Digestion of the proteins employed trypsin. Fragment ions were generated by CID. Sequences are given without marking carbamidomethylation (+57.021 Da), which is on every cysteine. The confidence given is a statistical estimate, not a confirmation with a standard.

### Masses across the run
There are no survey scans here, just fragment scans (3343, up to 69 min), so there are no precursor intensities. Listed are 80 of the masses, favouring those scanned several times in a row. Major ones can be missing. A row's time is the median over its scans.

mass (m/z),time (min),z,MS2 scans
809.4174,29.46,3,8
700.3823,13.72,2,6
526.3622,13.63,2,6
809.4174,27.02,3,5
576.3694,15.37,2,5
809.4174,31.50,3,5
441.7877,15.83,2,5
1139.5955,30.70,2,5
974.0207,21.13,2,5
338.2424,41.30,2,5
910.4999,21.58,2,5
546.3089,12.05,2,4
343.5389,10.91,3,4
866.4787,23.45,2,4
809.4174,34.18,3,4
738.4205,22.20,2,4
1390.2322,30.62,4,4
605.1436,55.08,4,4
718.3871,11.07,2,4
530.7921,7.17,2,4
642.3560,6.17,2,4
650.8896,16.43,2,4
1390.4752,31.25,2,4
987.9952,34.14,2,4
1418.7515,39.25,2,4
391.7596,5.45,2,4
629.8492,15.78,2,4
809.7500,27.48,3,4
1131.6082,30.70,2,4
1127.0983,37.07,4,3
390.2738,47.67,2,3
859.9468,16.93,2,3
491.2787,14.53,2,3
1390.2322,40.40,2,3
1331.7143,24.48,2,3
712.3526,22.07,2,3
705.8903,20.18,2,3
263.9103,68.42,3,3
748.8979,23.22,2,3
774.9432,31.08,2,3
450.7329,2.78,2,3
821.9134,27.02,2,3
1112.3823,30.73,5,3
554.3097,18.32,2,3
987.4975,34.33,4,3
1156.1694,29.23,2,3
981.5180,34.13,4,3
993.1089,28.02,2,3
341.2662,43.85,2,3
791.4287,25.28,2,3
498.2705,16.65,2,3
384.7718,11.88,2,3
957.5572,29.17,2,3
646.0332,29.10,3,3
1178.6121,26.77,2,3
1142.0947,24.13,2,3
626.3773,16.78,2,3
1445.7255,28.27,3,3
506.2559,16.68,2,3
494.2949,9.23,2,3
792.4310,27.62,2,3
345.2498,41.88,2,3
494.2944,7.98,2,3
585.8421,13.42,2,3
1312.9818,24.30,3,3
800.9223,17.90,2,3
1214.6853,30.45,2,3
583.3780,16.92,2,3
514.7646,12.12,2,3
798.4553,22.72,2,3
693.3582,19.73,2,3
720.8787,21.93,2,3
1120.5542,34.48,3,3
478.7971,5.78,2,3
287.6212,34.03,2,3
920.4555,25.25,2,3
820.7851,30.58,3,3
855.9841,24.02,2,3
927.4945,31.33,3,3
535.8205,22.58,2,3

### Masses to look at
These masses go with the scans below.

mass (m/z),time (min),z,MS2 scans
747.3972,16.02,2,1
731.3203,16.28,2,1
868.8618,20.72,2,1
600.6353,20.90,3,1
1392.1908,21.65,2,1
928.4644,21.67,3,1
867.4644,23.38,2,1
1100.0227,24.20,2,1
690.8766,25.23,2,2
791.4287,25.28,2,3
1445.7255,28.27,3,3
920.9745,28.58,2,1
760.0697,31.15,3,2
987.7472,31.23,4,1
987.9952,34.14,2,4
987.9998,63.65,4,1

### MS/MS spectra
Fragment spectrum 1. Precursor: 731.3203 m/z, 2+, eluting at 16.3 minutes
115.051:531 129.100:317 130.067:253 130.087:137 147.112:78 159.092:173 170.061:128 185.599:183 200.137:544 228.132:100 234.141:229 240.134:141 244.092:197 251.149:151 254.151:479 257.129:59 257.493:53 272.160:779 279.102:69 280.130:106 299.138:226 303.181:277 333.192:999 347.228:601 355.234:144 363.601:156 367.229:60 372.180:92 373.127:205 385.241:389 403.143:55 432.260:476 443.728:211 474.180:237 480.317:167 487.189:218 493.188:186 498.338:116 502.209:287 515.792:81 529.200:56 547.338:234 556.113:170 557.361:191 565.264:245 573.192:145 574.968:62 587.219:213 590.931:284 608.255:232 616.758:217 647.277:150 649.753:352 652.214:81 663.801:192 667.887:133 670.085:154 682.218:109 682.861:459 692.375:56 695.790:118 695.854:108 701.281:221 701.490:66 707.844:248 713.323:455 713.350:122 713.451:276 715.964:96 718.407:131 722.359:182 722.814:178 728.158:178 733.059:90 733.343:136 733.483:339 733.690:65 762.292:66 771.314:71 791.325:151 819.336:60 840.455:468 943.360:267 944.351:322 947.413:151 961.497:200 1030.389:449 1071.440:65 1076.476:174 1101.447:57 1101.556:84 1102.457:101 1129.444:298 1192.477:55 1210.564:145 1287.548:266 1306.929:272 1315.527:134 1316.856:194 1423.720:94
First choice: AANEENYESVWK plus a sodium ion in place of a proton (+21.982 Da), site not determined (strong)
Identified fragments:
130.087	y1-NH3
147.112	y1
159.092	immonium W
257.129	b3
333.192	y2
432.260	y3
695.790	y11^2+
722.814	parent-NH3^2+
947.413	y7
1030.389	b9
1076.476	y8
1101.447	a10
1129.444	b10
1315.527	b11

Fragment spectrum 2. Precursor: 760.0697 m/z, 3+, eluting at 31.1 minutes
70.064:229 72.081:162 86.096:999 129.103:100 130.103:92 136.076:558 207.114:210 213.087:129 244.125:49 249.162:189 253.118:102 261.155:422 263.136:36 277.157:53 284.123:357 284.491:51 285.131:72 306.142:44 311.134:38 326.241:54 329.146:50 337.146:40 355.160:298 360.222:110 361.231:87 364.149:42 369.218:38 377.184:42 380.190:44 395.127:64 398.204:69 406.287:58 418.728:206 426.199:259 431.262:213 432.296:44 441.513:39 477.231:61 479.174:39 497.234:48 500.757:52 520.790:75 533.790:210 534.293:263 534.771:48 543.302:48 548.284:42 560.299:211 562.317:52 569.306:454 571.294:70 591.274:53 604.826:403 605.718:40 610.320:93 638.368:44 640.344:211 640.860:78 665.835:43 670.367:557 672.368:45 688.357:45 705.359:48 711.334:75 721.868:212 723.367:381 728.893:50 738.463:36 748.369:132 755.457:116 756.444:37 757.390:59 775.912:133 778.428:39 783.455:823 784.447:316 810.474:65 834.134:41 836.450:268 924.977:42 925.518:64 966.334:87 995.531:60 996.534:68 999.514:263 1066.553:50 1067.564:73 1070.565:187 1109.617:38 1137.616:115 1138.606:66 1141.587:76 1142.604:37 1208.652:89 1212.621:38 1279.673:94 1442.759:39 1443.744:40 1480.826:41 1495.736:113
First choice: RDWLVIPDAAAAYIYEAVNK (very strong)
Identified fragments:
70.064	immonium P
72.081	immonium V
86.096	immonium L/I
129.103	y1-H2O
136.076	immonium Y
213.087	internal-PD
244.125	y2-NH3
249.162	internal-YI-CO
261.155	y2
277.157	internal-YI
284.123	internal-PDA
306.142	internal-AAY
326.241	internal-LVI
329.146	internal-DAAA
355.160	internal-PDAA
360.222	y3
364.149	internal-YEA
377.184	internal-AAAY
418.728	y7^2+
426.199	internal-PDAAA
431.262	y4
477.231	internal-IYEA
497.234	internal-PDAAAA
533.790	b9^2+
534.293	b9^2+ isotope
543.302	a4
560.299	y5
569.306	b10^2+
571.294	b4
604.826	b11^2+
640.344	b12^2+
670.367	b5
705.359	y6-H2O
721.868	b13^2+
723.367	y6
748.369	y14^2+
755.457	a6
778.428	b14^2+
783.455	b6
836.450	y7
995.531	b8
996.534	b8 isotope
999.514	y8
1066.553	b9
1070.565	y9
1109.617	a10
1137.616	b10
1141.587	y10
1208.652	b11
1212.621	y11
1279.673	b12
1442.759	b13
1495.736	y14

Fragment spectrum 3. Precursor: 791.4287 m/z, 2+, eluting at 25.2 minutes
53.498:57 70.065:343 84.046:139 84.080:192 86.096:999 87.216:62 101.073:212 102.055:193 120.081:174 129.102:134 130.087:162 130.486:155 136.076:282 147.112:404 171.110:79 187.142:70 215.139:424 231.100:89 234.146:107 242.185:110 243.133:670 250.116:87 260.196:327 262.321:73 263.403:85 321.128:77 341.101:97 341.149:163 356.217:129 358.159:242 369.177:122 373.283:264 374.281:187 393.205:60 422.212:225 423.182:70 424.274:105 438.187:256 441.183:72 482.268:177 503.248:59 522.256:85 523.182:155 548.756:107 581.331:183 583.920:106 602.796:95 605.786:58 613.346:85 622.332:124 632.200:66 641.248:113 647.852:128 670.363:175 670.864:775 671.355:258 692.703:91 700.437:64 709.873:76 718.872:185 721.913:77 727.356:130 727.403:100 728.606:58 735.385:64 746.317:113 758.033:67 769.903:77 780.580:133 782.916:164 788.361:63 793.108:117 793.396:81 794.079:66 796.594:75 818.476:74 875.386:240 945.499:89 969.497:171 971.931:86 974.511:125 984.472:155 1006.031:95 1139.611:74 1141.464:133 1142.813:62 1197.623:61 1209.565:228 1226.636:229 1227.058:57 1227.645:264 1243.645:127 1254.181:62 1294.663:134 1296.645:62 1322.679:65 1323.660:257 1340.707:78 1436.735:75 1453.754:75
First choice: LEISGLPENAYLLK with a sodium ion in place of a proton (+21.982 Da) (unlocalised) (strong)
Identified fragments:
70.065	immonium P
84.046	immonium E-H2O
84.080	immonium K-NH3
86.096	immonium L/I
102.055	immonium E
129.102	y1-H2O
130.087	y1-NH3
136.076	immonium Y
147.112	y1
215.139	a2
242.185	y2-H2O
243.133	b2
260.196	y2
356.217	b3
373.283	y3
482.268	b5-H2O
613.346	b6
670.363	y12^2+
782.916	parent-NH3^2+
969.497	y8
1139.611	y10
1209.565	b11
1226.636	y11
1227.645	y11 isotope
1294.663	a12
1322.679	b12

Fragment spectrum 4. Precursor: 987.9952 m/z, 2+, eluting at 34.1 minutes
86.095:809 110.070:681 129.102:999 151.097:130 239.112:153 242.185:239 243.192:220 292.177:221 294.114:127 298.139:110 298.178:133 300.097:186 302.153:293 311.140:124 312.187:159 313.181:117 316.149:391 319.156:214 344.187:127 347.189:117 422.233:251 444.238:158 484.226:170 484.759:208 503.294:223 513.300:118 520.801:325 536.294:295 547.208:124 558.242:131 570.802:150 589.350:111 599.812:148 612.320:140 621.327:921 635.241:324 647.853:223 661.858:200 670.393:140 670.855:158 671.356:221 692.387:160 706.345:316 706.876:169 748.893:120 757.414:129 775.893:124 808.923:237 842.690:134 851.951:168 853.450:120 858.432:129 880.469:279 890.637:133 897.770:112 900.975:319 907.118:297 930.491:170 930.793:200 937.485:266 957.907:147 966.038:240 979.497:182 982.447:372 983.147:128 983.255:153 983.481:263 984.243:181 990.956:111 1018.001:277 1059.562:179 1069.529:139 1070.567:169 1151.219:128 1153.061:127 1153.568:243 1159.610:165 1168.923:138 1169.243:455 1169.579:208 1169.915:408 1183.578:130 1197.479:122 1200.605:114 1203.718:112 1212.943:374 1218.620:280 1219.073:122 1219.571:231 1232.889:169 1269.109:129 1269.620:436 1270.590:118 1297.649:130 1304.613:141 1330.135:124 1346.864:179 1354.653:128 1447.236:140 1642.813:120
First choice: KETLFGSSENITMTTVSK via the M+2 peak (very weak)
Identified fragments:
86.095	immonium L/I
129.102	y1-H2O
858.432	y16^2+
880.469	y8
1297.649	y12
1354.653	y13

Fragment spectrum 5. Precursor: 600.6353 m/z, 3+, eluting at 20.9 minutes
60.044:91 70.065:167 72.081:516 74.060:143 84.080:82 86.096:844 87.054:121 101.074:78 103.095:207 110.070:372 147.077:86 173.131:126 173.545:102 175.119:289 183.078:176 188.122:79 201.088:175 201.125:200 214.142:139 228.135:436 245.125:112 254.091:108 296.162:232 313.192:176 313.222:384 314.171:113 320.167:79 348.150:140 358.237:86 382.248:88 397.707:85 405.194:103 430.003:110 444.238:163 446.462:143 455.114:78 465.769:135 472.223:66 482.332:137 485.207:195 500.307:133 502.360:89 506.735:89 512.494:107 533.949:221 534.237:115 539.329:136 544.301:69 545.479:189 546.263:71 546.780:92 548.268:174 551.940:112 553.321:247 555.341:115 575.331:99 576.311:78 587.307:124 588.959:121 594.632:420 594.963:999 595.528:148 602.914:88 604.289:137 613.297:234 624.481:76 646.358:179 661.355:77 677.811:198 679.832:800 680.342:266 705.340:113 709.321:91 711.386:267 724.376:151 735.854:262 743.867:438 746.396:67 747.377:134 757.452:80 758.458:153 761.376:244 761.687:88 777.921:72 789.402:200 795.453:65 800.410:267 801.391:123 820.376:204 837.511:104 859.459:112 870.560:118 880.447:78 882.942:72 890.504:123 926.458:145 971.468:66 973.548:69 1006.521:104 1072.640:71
First choice: EALQPIHDLADEAISR plus a sodium ion in place of a proton (+21.982 Da), site not determined (strong)
Identified fragments:
60.044	immonium S
70.065	immonium P
86.096	immonium L/I
110.070	immonium H
175.119	y1
183.078	b2-H2O
188.122	y3^2+
201.088	b2
245.125	y2-NH3
296.162	b3-H2O
314.171	b3
546.780	b10-H2O^2+
594.632	parent-H2O^3+
594.963	parent-NH3^3+
604.289	b11-H2O^2+
613.297	b11^2+
677.811	b12^2+
679.832	y12^2+
743.867	y13^2+
761.376	y7
800.410	y14^2+

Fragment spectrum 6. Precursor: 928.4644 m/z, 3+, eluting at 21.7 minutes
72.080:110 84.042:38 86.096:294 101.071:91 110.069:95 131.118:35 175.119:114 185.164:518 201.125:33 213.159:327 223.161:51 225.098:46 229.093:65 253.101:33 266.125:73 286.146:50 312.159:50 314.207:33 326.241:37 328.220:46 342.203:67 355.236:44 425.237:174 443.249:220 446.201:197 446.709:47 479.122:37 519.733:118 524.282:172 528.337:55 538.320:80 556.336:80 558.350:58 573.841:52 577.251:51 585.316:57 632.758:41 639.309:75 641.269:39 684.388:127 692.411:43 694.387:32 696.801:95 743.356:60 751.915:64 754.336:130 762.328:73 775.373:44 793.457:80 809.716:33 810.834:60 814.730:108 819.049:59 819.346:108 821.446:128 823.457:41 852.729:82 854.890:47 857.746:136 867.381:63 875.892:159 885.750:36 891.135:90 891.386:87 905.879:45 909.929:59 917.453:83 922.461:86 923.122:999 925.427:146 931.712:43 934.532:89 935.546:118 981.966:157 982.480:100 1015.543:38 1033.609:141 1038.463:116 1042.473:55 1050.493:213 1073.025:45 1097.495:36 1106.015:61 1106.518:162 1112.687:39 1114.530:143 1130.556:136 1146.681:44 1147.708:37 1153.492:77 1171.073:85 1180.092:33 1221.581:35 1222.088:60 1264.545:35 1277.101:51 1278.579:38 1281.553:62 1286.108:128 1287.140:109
First choice: IVETLQHIVLNNQQDFHDDVSYR (very strong)
Identified fragments:
72.080	immonium V
86.096	immonium L/I
101.071	immonium Q
110.069	immonium H
175.119	y1
185.164	a2
213.159	b2
229.093	internal-NN
266.125	internal-QH
314.207	a3
326.241	internal-IVL
342.203	b3
425.237	b4-H2O
443.249	b4
446.201	y7^2+
519.733	y8^2+
524.282	y4
528.337	a5
538.320	b5-H2O
556.336	b5
573.841	b10^2+
577.251	y9^2+
632.758	y10-NH3^2+
639.309	y5
641.269	y10^2+
684.388	b6
696.801	y11-NH3^2+
751.915	b13^2+
754.336	y6
762.328	y12^2+
793.457	a7
810.834	y13-NH3^2+
814.730	y20^3+
819.346	y13^2+
821.446	b7
857.746	y21^3+
867.381	y14-NH3^2+
875.892	y14^2+
891.386	y7
922.461	parent-H2O^3+
925.427	y15^2+
934.532	b8
981.966	y16^2+
1015.543	b17^2+
1033.609	b9
1038.463	y8
1050.493	y17^2+
1073.025	b18^2+
1106.015	y18-NH3^2+
1114.530	y18^2+
1130.556	b19^2+
1146.681	b10
1153.492	y9
1171.073	y19^2+
1180.092	b20^2+
1221.581	y20^2+
1222.088	y20^2+ isotope
1264.545	y10-NH3
1277.101	y21-H2O^2+
1281.553	y10
1286.108	y21^2+

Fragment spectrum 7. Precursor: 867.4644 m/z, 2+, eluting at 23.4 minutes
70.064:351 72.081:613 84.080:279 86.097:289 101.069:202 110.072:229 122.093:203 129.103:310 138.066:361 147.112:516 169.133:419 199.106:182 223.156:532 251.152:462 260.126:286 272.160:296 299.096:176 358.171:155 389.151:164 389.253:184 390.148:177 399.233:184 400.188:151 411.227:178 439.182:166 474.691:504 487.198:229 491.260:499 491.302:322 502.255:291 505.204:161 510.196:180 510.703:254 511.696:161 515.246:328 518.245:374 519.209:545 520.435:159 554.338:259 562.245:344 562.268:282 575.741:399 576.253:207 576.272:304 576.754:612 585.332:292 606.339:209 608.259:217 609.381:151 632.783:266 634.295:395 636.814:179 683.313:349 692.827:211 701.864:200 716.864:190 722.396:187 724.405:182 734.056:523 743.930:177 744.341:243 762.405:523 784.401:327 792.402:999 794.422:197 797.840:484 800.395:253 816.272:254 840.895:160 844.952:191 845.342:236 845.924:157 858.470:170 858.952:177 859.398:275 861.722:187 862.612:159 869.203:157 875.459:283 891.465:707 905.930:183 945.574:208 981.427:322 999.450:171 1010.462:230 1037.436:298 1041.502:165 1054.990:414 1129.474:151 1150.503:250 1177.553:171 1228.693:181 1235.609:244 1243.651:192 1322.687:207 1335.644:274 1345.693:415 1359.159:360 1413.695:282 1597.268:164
First choice: KSATARNLGLYGPTER (very weak)
Identified fragments:
70.064	immonium P
84.080	immonium K-NH3
86.097	immonium L/I
199.106	b2-NH3
502.255	y4
794.422	y15-H2O^2+
858.470	parent-H2O^2+
858.952	parent-NH3^2+

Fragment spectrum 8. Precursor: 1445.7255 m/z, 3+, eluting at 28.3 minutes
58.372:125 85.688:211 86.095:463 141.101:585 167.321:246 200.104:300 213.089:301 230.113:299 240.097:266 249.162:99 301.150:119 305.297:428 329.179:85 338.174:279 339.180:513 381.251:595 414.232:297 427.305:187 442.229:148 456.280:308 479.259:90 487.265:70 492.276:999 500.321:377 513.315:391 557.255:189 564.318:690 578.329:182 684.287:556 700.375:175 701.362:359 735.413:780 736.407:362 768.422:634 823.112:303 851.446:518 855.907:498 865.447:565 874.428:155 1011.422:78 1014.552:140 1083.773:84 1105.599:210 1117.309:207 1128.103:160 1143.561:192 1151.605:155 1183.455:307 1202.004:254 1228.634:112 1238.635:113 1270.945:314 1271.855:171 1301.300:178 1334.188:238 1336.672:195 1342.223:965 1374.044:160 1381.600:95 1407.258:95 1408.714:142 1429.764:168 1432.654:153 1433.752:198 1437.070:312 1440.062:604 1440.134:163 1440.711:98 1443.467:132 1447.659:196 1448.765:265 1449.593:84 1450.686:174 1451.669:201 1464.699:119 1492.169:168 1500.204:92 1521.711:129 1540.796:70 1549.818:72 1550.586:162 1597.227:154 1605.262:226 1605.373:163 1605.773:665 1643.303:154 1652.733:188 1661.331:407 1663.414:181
First choice: LTQALTGQLSIPIKFEYSN(+0.98)GHVGNLMAPDSVSDDGLNIYR (weak); else LTQALTGQLSIPIKFEYSNGHVGN(+0.98)LMAPDSVSDDGLNIYR (very weak)
Identified fragments (first sequence):
86.095	immonium L/I
414.232	b4
735.413	y6
874.428	y16-H2O^2+
1228.634	b23^2+
1342.223	b25^2+
1432.654	y13-H2O
1440.062	parent-NH3^3+
1450.686	y13
1500.204	y27^2+
1521.711	y14
1540.796	b29-NH3^2+
1605.262	y29^2+
1605.773	y29^2+ isotope
1652.733	y15

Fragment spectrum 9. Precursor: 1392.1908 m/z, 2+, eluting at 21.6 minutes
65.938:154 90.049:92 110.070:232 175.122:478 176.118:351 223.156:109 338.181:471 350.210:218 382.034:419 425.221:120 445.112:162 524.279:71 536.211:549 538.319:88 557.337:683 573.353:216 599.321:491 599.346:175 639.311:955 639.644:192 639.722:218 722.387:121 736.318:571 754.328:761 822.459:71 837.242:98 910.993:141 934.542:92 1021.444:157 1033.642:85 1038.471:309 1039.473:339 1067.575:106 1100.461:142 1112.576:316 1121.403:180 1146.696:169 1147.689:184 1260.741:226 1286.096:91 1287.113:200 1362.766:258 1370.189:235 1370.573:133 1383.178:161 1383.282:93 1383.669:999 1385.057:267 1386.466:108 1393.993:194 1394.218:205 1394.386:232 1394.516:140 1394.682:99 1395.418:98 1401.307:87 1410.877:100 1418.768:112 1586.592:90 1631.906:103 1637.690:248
Same neutral mass as scan 6, at another charge and at about the same time. Shared peaks include that scan's b8, b10, y1, y4, y5, y6, y8 and y21^2+.
First choice: IVETLQHIVLNNQQDFHDDVSYR (very strong)
Identified fragments:
110.070	immonium H
175.122	y1
338.181	y2
425.221	y3
524.279	y4
538.319	b5-H2O
639.311	y5
736.318	y6-H2O
754.328	y6
934.542	b8
1021.444	y8-NH3
1038.471	y8
1039.473	y8 isotope
1146.696	b10
1147.689	b10 isotope
1260.741	b11
1286.096	y21^2+
1383.178	parent-H2O^2+
1383.669	parent-NH3^2+
1637.690	y13

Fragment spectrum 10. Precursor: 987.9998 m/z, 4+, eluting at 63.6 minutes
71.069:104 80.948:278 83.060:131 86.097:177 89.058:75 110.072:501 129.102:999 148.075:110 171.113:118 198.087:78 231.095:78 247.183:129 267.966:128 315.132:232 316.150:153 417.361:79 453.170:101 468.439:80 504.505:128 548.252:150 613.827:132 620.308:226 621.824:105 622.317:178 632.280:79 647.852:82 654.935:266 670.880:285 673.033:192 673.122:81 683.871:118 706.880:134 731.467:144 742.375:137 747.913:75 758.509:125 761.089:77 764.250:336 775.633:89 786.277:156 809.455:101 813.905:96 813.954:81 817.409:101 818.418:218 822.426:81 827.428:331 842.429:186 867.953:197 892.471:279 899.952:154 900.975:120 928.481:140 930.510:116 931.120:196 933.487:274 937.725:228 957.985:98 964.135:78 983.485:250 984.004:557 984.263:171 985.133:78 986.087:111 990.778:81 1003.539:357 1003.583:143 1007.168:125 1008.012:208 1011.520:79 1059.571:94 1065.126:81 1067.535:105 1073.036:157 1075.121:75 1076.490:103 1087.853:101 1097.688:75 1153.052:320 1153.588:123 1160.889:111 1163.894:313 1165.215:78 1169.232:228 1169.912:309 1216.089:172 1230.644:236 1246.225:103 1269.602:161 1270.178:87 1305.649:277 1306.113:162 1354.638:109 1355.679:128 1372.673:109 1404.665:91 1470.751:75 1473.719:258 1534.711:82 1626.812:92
First choice: SDLKPSLYVHTVATMGVN(+0.98)TEYFQHAVEIQGEVQTR (very weak); else SDLKPSLYVHTVATMGVNTEYFQHAVEIQGEVQTR via the M+1 peak (very weak)
Identified fragments (first sequence):
86.097	immonium L/I
110.072	immonium H
315.132	internal-QGE
316.150	b3
683.871	y12^2+
747.913	b14-H2O^2+
813.905	b15-NH3^2+
817.409	y7
822.426	b15^2+
842.429	b16-NH3^2+
930.510	y8
931.120	b25^3+
957.985	b18^2+
964.135	b26^3+
983.485	parent-H2O^4+
1003.539	b9
1007.168	b27^3+
1073.036	b20^2+
1169.232	y31^3+
1269.602	y22^2+
1354.638	y24^2+
1473.719	y26^2+
1626.812	b15-NH3

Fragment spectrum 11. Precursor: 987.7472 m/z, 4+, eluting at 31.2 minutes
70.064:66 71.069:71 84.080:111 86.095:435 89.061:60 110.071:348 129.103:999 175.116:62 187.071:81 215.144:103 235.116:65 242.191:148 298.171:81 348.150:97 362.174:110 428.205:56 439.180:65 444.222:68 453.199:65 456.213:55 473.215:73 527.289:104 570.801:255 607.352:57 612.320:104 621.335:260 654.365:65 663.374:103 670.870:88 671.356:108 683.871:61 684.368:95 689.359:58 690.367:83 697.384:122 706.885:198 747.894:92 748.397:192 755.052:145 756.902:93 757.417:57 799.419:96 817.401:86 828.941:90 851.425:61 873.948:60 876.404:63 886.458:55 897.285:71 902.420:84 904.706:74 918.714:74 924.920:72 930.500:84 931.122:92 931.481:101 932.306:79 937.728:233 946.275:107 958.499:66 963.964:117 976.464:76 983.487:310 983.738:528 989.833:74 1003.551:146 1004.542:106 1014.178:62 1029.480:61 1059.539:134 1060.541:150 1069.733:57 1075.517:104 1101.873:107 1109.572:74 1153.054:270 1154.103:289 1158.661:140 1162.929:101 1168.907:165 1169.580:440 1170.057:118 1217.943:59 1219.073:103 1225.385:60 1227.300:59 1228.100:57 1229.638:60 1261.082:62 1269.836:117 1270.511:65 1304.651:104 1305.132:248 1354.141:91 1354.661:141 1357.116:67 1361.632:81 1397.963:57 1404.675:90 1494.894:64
First choice: SDLKPSLYVHTVATMGVNTEYFQHAVEIQGEVQTR (strong)
Identified fragments:
70.064	immonium P
84.080	immonium K-NH3
86.095	immonium L/I
110.071	immonium H
175.116	y1
444.222	b8-NH3^2+
570.801	b10^2+
612.320	b11-H2O^2+
621.335	b11^2+
670.870	b12^2+
671.356	y6-H2O
683.871	y12^2+
684.368	y12^2+ isotope
689.359	y6
697.384	b13-H2O^2+
747.894	y13^2+
748.397	b14-NH3^2+
756.902	b14^2+
799.419	y7-H2O
817.401	y7
886.458	b8-H2O
930.500	y8
983.487	parent-NH3^4+
983.738	parent-NH3^4+ isotope
1003.551	b9
1059.539	y9
1060.541	y9 isotope
1153.054	y20^2+
1168.907	y31^3+
1219.073	b22-NH3^2+
1229.638	y11
1304.651	y23^2+
1354.141	y24^2+
1404.675	y25^2+

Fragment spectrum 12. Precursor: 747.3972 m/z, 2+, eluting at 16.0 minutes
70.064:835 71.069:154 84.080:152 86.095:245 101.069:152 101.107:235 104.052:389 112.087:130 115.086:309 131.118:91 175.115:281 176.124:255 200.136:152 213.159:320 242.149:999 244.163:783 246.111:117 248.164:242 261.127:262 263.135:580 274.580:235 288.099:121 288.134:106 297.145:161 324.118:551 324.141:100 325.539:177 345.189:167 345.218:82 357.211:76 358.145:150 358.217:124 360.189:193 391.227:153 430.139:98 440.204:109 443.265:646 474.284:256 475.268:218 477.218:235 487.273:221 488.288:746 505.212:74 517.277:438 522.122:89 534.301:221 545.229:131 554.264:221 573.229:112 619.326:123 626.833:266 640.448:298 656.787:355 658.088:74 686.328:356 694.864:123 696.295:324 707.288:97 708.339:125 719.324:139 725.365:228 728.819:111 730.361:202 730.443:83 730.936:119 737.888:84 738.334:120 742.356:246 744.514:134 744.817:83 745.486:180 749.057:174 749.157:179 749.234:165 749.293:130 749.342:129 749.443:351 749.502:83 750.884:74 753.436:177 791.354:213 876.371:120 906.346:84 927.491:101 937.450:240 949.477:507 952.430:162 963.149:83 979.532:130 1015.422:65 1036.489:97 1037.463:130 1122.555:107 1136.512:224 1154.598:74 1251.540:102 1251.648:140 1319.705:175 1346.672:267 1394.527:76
First choice: VYPKCTWLTTPK (weak)
Identified fragments:
70.064	immonium P
71.069	immonium P isotope
84.080	immonium K-NH3
86.095	immonium L/I
101.107	immonium K
244.163	y2
263.135	b2
345.218	y3
360.189	b3
488.288	b4

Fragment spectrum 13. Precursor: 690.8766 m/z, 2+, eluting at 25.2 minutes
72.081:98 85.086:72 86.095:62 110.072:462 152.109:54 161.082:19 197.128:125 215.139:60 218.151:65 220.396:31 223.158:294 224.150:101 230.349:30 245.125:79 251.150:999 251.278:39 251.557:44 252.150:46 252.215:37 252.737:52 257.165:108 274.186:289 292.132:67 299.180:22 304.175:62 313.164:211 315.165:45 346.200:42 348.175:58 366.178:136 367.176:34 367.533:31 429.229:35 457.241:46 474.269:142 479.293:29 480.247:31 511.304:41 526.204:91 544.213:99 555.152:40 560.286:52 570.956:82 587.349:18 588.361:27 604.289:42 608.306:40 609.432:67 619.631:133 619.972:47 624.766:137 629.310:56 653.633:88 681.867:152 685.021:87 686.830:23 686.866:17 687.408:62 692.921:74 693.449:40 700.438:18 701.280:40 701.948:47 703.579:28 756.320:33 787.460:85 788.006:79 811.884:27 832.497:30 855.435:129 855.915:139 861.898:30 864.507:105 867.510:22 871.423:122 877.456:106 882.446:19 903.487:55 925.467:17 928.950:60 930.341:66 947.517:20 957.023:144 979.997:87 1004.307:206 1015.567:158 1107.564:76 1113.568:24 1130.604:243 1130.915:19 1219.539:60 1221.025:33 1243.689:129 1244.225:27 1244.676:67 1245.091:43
First choice: HLDLDSIIAEVR (very strong)
Identified fragments:
72.081	immonium V
86.095	immonium L/I
110.072	immonium H
223.158	a2
251.150	b2
274.186	y2
366.178	b3
457.241	y4-NH3
474.269	y4
587.349	y5
681.867	parent-H2O^2+
700.438	y6
787.460	y7
1015.567	y9
1107.564	b10
1113.568	y10-NH3
1130.604	y10
1243.689	y11

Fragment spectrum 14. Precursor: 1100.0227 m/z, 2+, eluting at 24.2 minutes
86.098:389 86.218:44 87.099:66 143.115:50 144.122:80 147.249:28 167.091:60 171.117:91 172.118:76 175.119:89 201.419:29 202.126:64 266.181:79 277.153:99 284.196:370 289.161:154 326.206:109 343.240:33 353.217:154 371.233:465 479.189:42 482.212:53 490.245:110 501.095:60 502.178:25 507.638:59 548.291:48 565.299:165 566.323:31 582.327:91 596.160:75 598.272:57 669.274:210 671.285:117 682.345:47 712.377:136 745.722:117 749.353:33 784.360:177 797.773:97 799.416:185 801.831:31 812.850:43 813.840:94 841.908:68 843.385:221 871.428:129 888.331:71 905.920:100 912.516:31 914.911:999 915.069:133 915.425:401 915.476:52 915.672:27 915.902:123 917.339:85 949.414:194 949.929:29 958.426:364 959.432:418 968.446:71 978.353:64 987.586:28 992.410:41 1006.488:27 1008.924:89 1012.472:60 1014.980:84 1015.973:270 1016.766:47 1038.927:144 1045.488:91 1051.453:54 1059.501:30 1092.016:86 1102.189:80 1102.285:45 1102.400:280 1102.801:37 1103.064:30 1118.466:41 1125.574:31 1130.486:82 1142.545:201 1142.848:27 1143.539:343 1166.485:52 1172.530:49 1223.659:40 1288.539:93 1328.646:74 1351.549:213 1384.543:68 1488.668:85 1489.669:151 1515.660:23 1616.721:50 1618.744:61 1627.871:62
First choice: AVISPGGECSVDDLSFYINR (very strong)
Identified fragments:
86.098	immonium L/I
143.115	a2
175.119	y1
266.181	b3-H2O
277.153	internal-YI
284.196	b3
289.161	y2
353.217	b4-H2O
371.233	b4
548.291	y4-NH3
565.299	y4
582.327	b7
712.377	y5
799.416	y6
905.920	y16-H2O^2+
914.911	y16^2+
949.414	y17-H2O^2+
949.929	y17-NH3^2+
958.426	b10
959.432	b10 isotope
1014.980	y18^2+
1142.545	y9
1172.530	b12
1328.646	y11
1488.668	y12
1489.669	y12 isotope
1616.721	b16-H2O

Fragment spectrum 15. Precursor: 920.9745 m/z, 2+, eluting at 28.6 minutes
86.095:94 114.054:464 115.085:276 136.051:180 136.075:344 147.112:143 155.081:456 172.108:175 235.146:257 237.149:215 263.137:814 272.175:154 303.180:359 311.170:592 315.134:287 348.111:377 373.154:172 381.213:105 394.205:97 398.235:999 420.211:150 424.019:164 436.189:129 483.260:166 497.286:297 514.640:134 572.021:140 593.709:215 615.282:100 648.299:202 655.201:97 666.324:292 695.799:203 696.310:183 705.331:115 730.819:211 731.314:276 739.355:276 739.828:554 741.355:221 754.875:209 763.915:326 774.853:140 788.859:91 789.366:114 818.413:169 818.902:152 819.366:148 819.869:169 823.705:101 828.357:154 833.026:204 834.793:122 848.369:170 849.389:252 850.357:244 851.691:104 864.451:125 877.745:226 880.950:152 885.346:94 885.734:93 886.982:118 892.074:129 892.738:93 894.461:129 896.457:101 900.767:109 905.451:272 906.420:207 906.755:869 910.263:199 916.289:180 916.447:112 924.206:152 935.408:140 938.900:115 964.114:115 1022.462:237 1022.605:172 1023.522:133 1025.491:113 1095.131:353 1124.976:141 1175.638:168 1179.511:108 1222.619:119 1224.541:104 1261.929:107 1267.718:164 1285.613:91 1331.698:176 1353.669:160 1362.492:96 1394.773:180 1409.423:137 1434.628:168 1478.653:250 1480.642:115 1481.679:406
First choice: (+42.01)-ASNPVHGLPFLPGMSFK (strong)
Identified fragments:
86.095	immonium L/I
114.054	b1
147.112	y1
315.134	b3
381.213	y3
648.299	b6
666.324	y6
705.331	b7
763.915	y14^2+
818.413	b8
864.451	y16^2+
1023.522	y9
1175.638	b11

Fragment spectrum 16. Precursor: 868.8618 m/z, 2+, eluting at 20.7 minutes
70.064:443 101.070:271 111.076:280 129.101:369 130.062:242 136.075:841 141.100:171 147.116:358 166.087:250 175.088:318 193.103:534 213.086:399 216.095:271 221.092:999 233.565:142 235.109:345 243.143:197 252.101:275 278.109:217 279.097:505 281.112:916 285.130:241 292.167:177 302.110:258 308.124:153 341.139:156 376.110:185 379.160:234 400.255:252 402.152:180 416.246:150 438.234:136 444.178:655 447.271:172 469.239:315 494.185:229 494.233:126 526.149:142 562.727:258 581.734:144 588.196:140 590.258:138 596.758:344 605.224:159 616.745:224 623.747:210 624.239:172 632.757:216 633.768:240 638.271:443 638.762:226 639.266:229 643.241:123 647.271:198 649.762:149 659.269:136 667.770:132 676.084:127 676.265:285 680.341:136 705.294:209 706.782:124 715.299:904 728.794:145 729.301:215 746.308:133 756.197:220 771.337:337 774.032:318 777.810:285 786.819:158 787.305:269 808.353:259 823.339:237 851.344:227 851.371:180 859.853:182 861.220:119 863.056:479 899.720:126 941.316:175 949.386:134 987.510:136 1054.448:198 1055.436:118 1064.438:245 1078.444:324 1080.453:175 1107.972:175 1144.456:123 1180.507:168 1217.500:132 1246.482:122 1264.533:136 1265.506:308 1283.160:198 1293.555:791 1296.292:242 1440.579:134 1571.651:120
First choice: GYSPDKDWETNYDF (very strong)
Identified fragments:
70.064	immonium P
136.075	immonium Y
166.087	y1
221.092	b2
281.112	y2
308.124	b3
379.160	internal-TNY
444.178	y3
494.185	internal-TNYD
581.734	b10-NH3^2+
590.258	b10^2+
638.271	b11-H2O^2+
638.762	b11-NH3^2+
639.266	b11-NH3^2+ isotope
647.271	b11^2+
659.269	y5
706.782	y11-NH3^2+
715.299	y11^2+
728.794	b12^2+
729.301	b12^2+ isotope
746.308	b7-NH3
777.810	b13-NH3^2+
859.853	parent-H2O^2+
949.386	b8
1078.444	b9
1217.500	y9
1293.555	b11
1571.651	b13

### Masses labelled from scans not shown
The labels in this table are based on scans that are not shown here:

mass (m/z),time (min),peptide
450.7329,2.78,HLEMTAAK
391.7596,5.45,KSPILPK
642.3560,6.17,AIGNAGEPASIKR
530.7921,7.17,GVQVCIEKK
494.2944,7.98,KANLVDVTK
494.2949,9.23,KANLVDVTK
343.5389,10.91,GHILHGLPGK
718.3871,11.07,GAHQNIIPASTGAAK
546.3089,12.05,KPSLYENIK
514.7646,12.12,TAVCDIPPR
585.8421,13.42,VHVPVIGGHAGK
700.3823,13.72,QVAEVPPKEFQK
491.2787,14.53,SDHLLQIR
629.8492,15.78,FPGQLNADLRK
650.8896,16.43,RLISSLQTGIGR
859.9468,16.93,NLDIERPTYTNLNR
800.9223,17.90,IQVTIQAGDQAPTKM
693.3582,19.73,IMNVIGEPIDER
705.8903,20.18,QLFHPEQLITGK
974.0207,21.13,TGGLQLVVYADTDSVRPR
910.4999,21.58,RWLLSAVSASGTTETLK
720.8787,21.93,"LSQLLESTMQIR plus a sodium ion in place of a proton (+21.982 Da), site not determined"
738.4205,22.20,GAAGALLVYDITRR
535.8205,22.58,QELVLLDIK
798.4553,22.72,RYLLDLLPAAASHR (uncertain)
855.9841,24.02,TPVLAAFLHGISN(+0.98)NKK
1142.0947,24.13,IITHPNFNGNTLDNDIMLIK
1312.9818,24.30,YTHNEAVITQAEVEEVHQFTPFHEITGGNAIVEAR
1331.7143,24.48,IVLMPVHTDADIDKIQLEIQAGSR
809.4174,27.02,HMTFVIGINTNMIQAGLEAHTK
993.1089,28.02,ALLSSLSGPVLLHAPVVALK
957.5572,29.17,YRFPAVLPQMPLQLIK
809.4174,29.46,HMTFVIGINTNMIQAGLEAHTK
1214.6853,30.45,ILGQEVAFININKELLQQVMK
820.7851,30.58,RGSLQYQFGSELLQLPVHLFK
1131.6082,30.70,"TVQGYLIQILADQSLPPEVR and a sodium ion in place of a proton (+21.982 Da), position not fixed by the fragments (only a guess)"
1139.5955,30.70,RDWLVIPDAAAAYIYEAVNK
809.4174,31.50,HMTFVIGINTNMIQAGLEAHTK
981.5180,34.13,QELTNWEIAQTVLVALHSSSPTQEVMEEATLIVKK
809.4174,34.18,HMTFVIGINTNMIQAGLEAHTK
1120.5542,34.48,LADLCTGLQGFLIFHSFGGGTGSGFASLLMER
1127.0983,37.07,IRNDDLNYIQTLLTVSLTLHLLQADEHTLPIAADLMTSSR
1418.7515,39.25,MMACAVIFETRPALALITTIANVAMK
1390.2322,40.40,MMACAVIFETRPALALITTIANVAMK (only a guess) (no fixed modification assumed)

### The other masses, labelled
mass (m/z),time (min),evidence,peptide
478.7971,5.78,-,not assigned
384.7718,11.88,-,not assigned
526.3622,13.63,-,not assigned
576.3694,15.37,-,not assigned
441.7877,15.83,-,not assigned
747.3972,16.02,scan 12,VYPKCTWLTTPK (only a guess)
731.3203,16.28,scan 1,"AANEENYESVWK, carrying a sodium ion in place of a proton (+21.982 Da) at an undetermined site"
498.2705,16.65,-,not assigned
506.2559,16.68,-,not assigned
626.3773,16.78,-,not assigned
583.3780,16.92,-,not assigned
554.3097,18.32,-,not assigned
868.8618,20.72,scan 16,GYSPDKDWETNYDF
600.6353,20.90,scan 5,"EALQPIHDLADEAISR plus a sodium ion in place of a proton (+21.982 Da), site not determined"
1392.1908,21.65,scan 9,IVETLQHIVLNNQQDFHDDVSYR
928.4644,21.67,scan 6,IVETLQHIVLNNQQDFHDDVSYR
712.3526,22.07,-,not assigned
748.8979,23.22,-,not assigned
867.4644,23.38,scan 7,KSATARNLGLYGPTER (only a guess)
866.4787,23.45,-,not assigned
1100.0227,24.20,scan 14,AVISPGGECSVDDLSFYINR
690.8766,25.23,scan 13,HLDLDSIIAEVR
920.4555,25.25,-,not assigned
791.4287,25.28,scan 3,LEISGLPENAYLLK with a sodium ion in place of a proton (+21.982 Da) (unlocalised)
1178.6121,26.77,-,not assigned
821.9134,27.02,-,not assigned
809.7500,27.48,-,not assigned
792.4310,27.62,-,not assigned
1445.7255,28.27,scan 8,LTQALTGQLSIPIKFEYSN(+0.98)GHVGNLMAPDSVSDDGLNIYR (only a guess)
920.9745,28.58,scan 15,(+42.01)-ASNPVHGLPFLPGMSFK
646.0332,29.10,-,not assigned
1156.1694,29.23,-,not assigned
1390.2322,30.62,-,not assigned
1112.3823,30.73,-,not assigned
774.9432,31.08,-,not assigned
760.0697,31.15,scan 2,RDWLVIPDAAAAYIYEAVNK
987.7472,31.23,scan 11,SDLKPSLYVHTVATMGVNTEYFQHAVEIQGEVQTR
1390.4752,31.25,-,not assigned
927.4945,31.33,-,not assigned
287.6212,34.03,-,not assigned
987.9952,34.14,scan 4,KETLFGSSENITMTTVSK via the M+2 peak (only a guess)
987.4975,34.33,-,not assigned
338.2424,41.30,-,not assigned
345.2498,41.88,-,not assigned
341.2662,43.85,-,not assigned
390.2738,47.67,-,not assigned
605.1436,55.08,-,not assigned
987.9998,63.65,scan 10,SDLKPSLYVHTVATMGVN(+0.98)TEYFQHAVEIQGEVQTR (only a guess)
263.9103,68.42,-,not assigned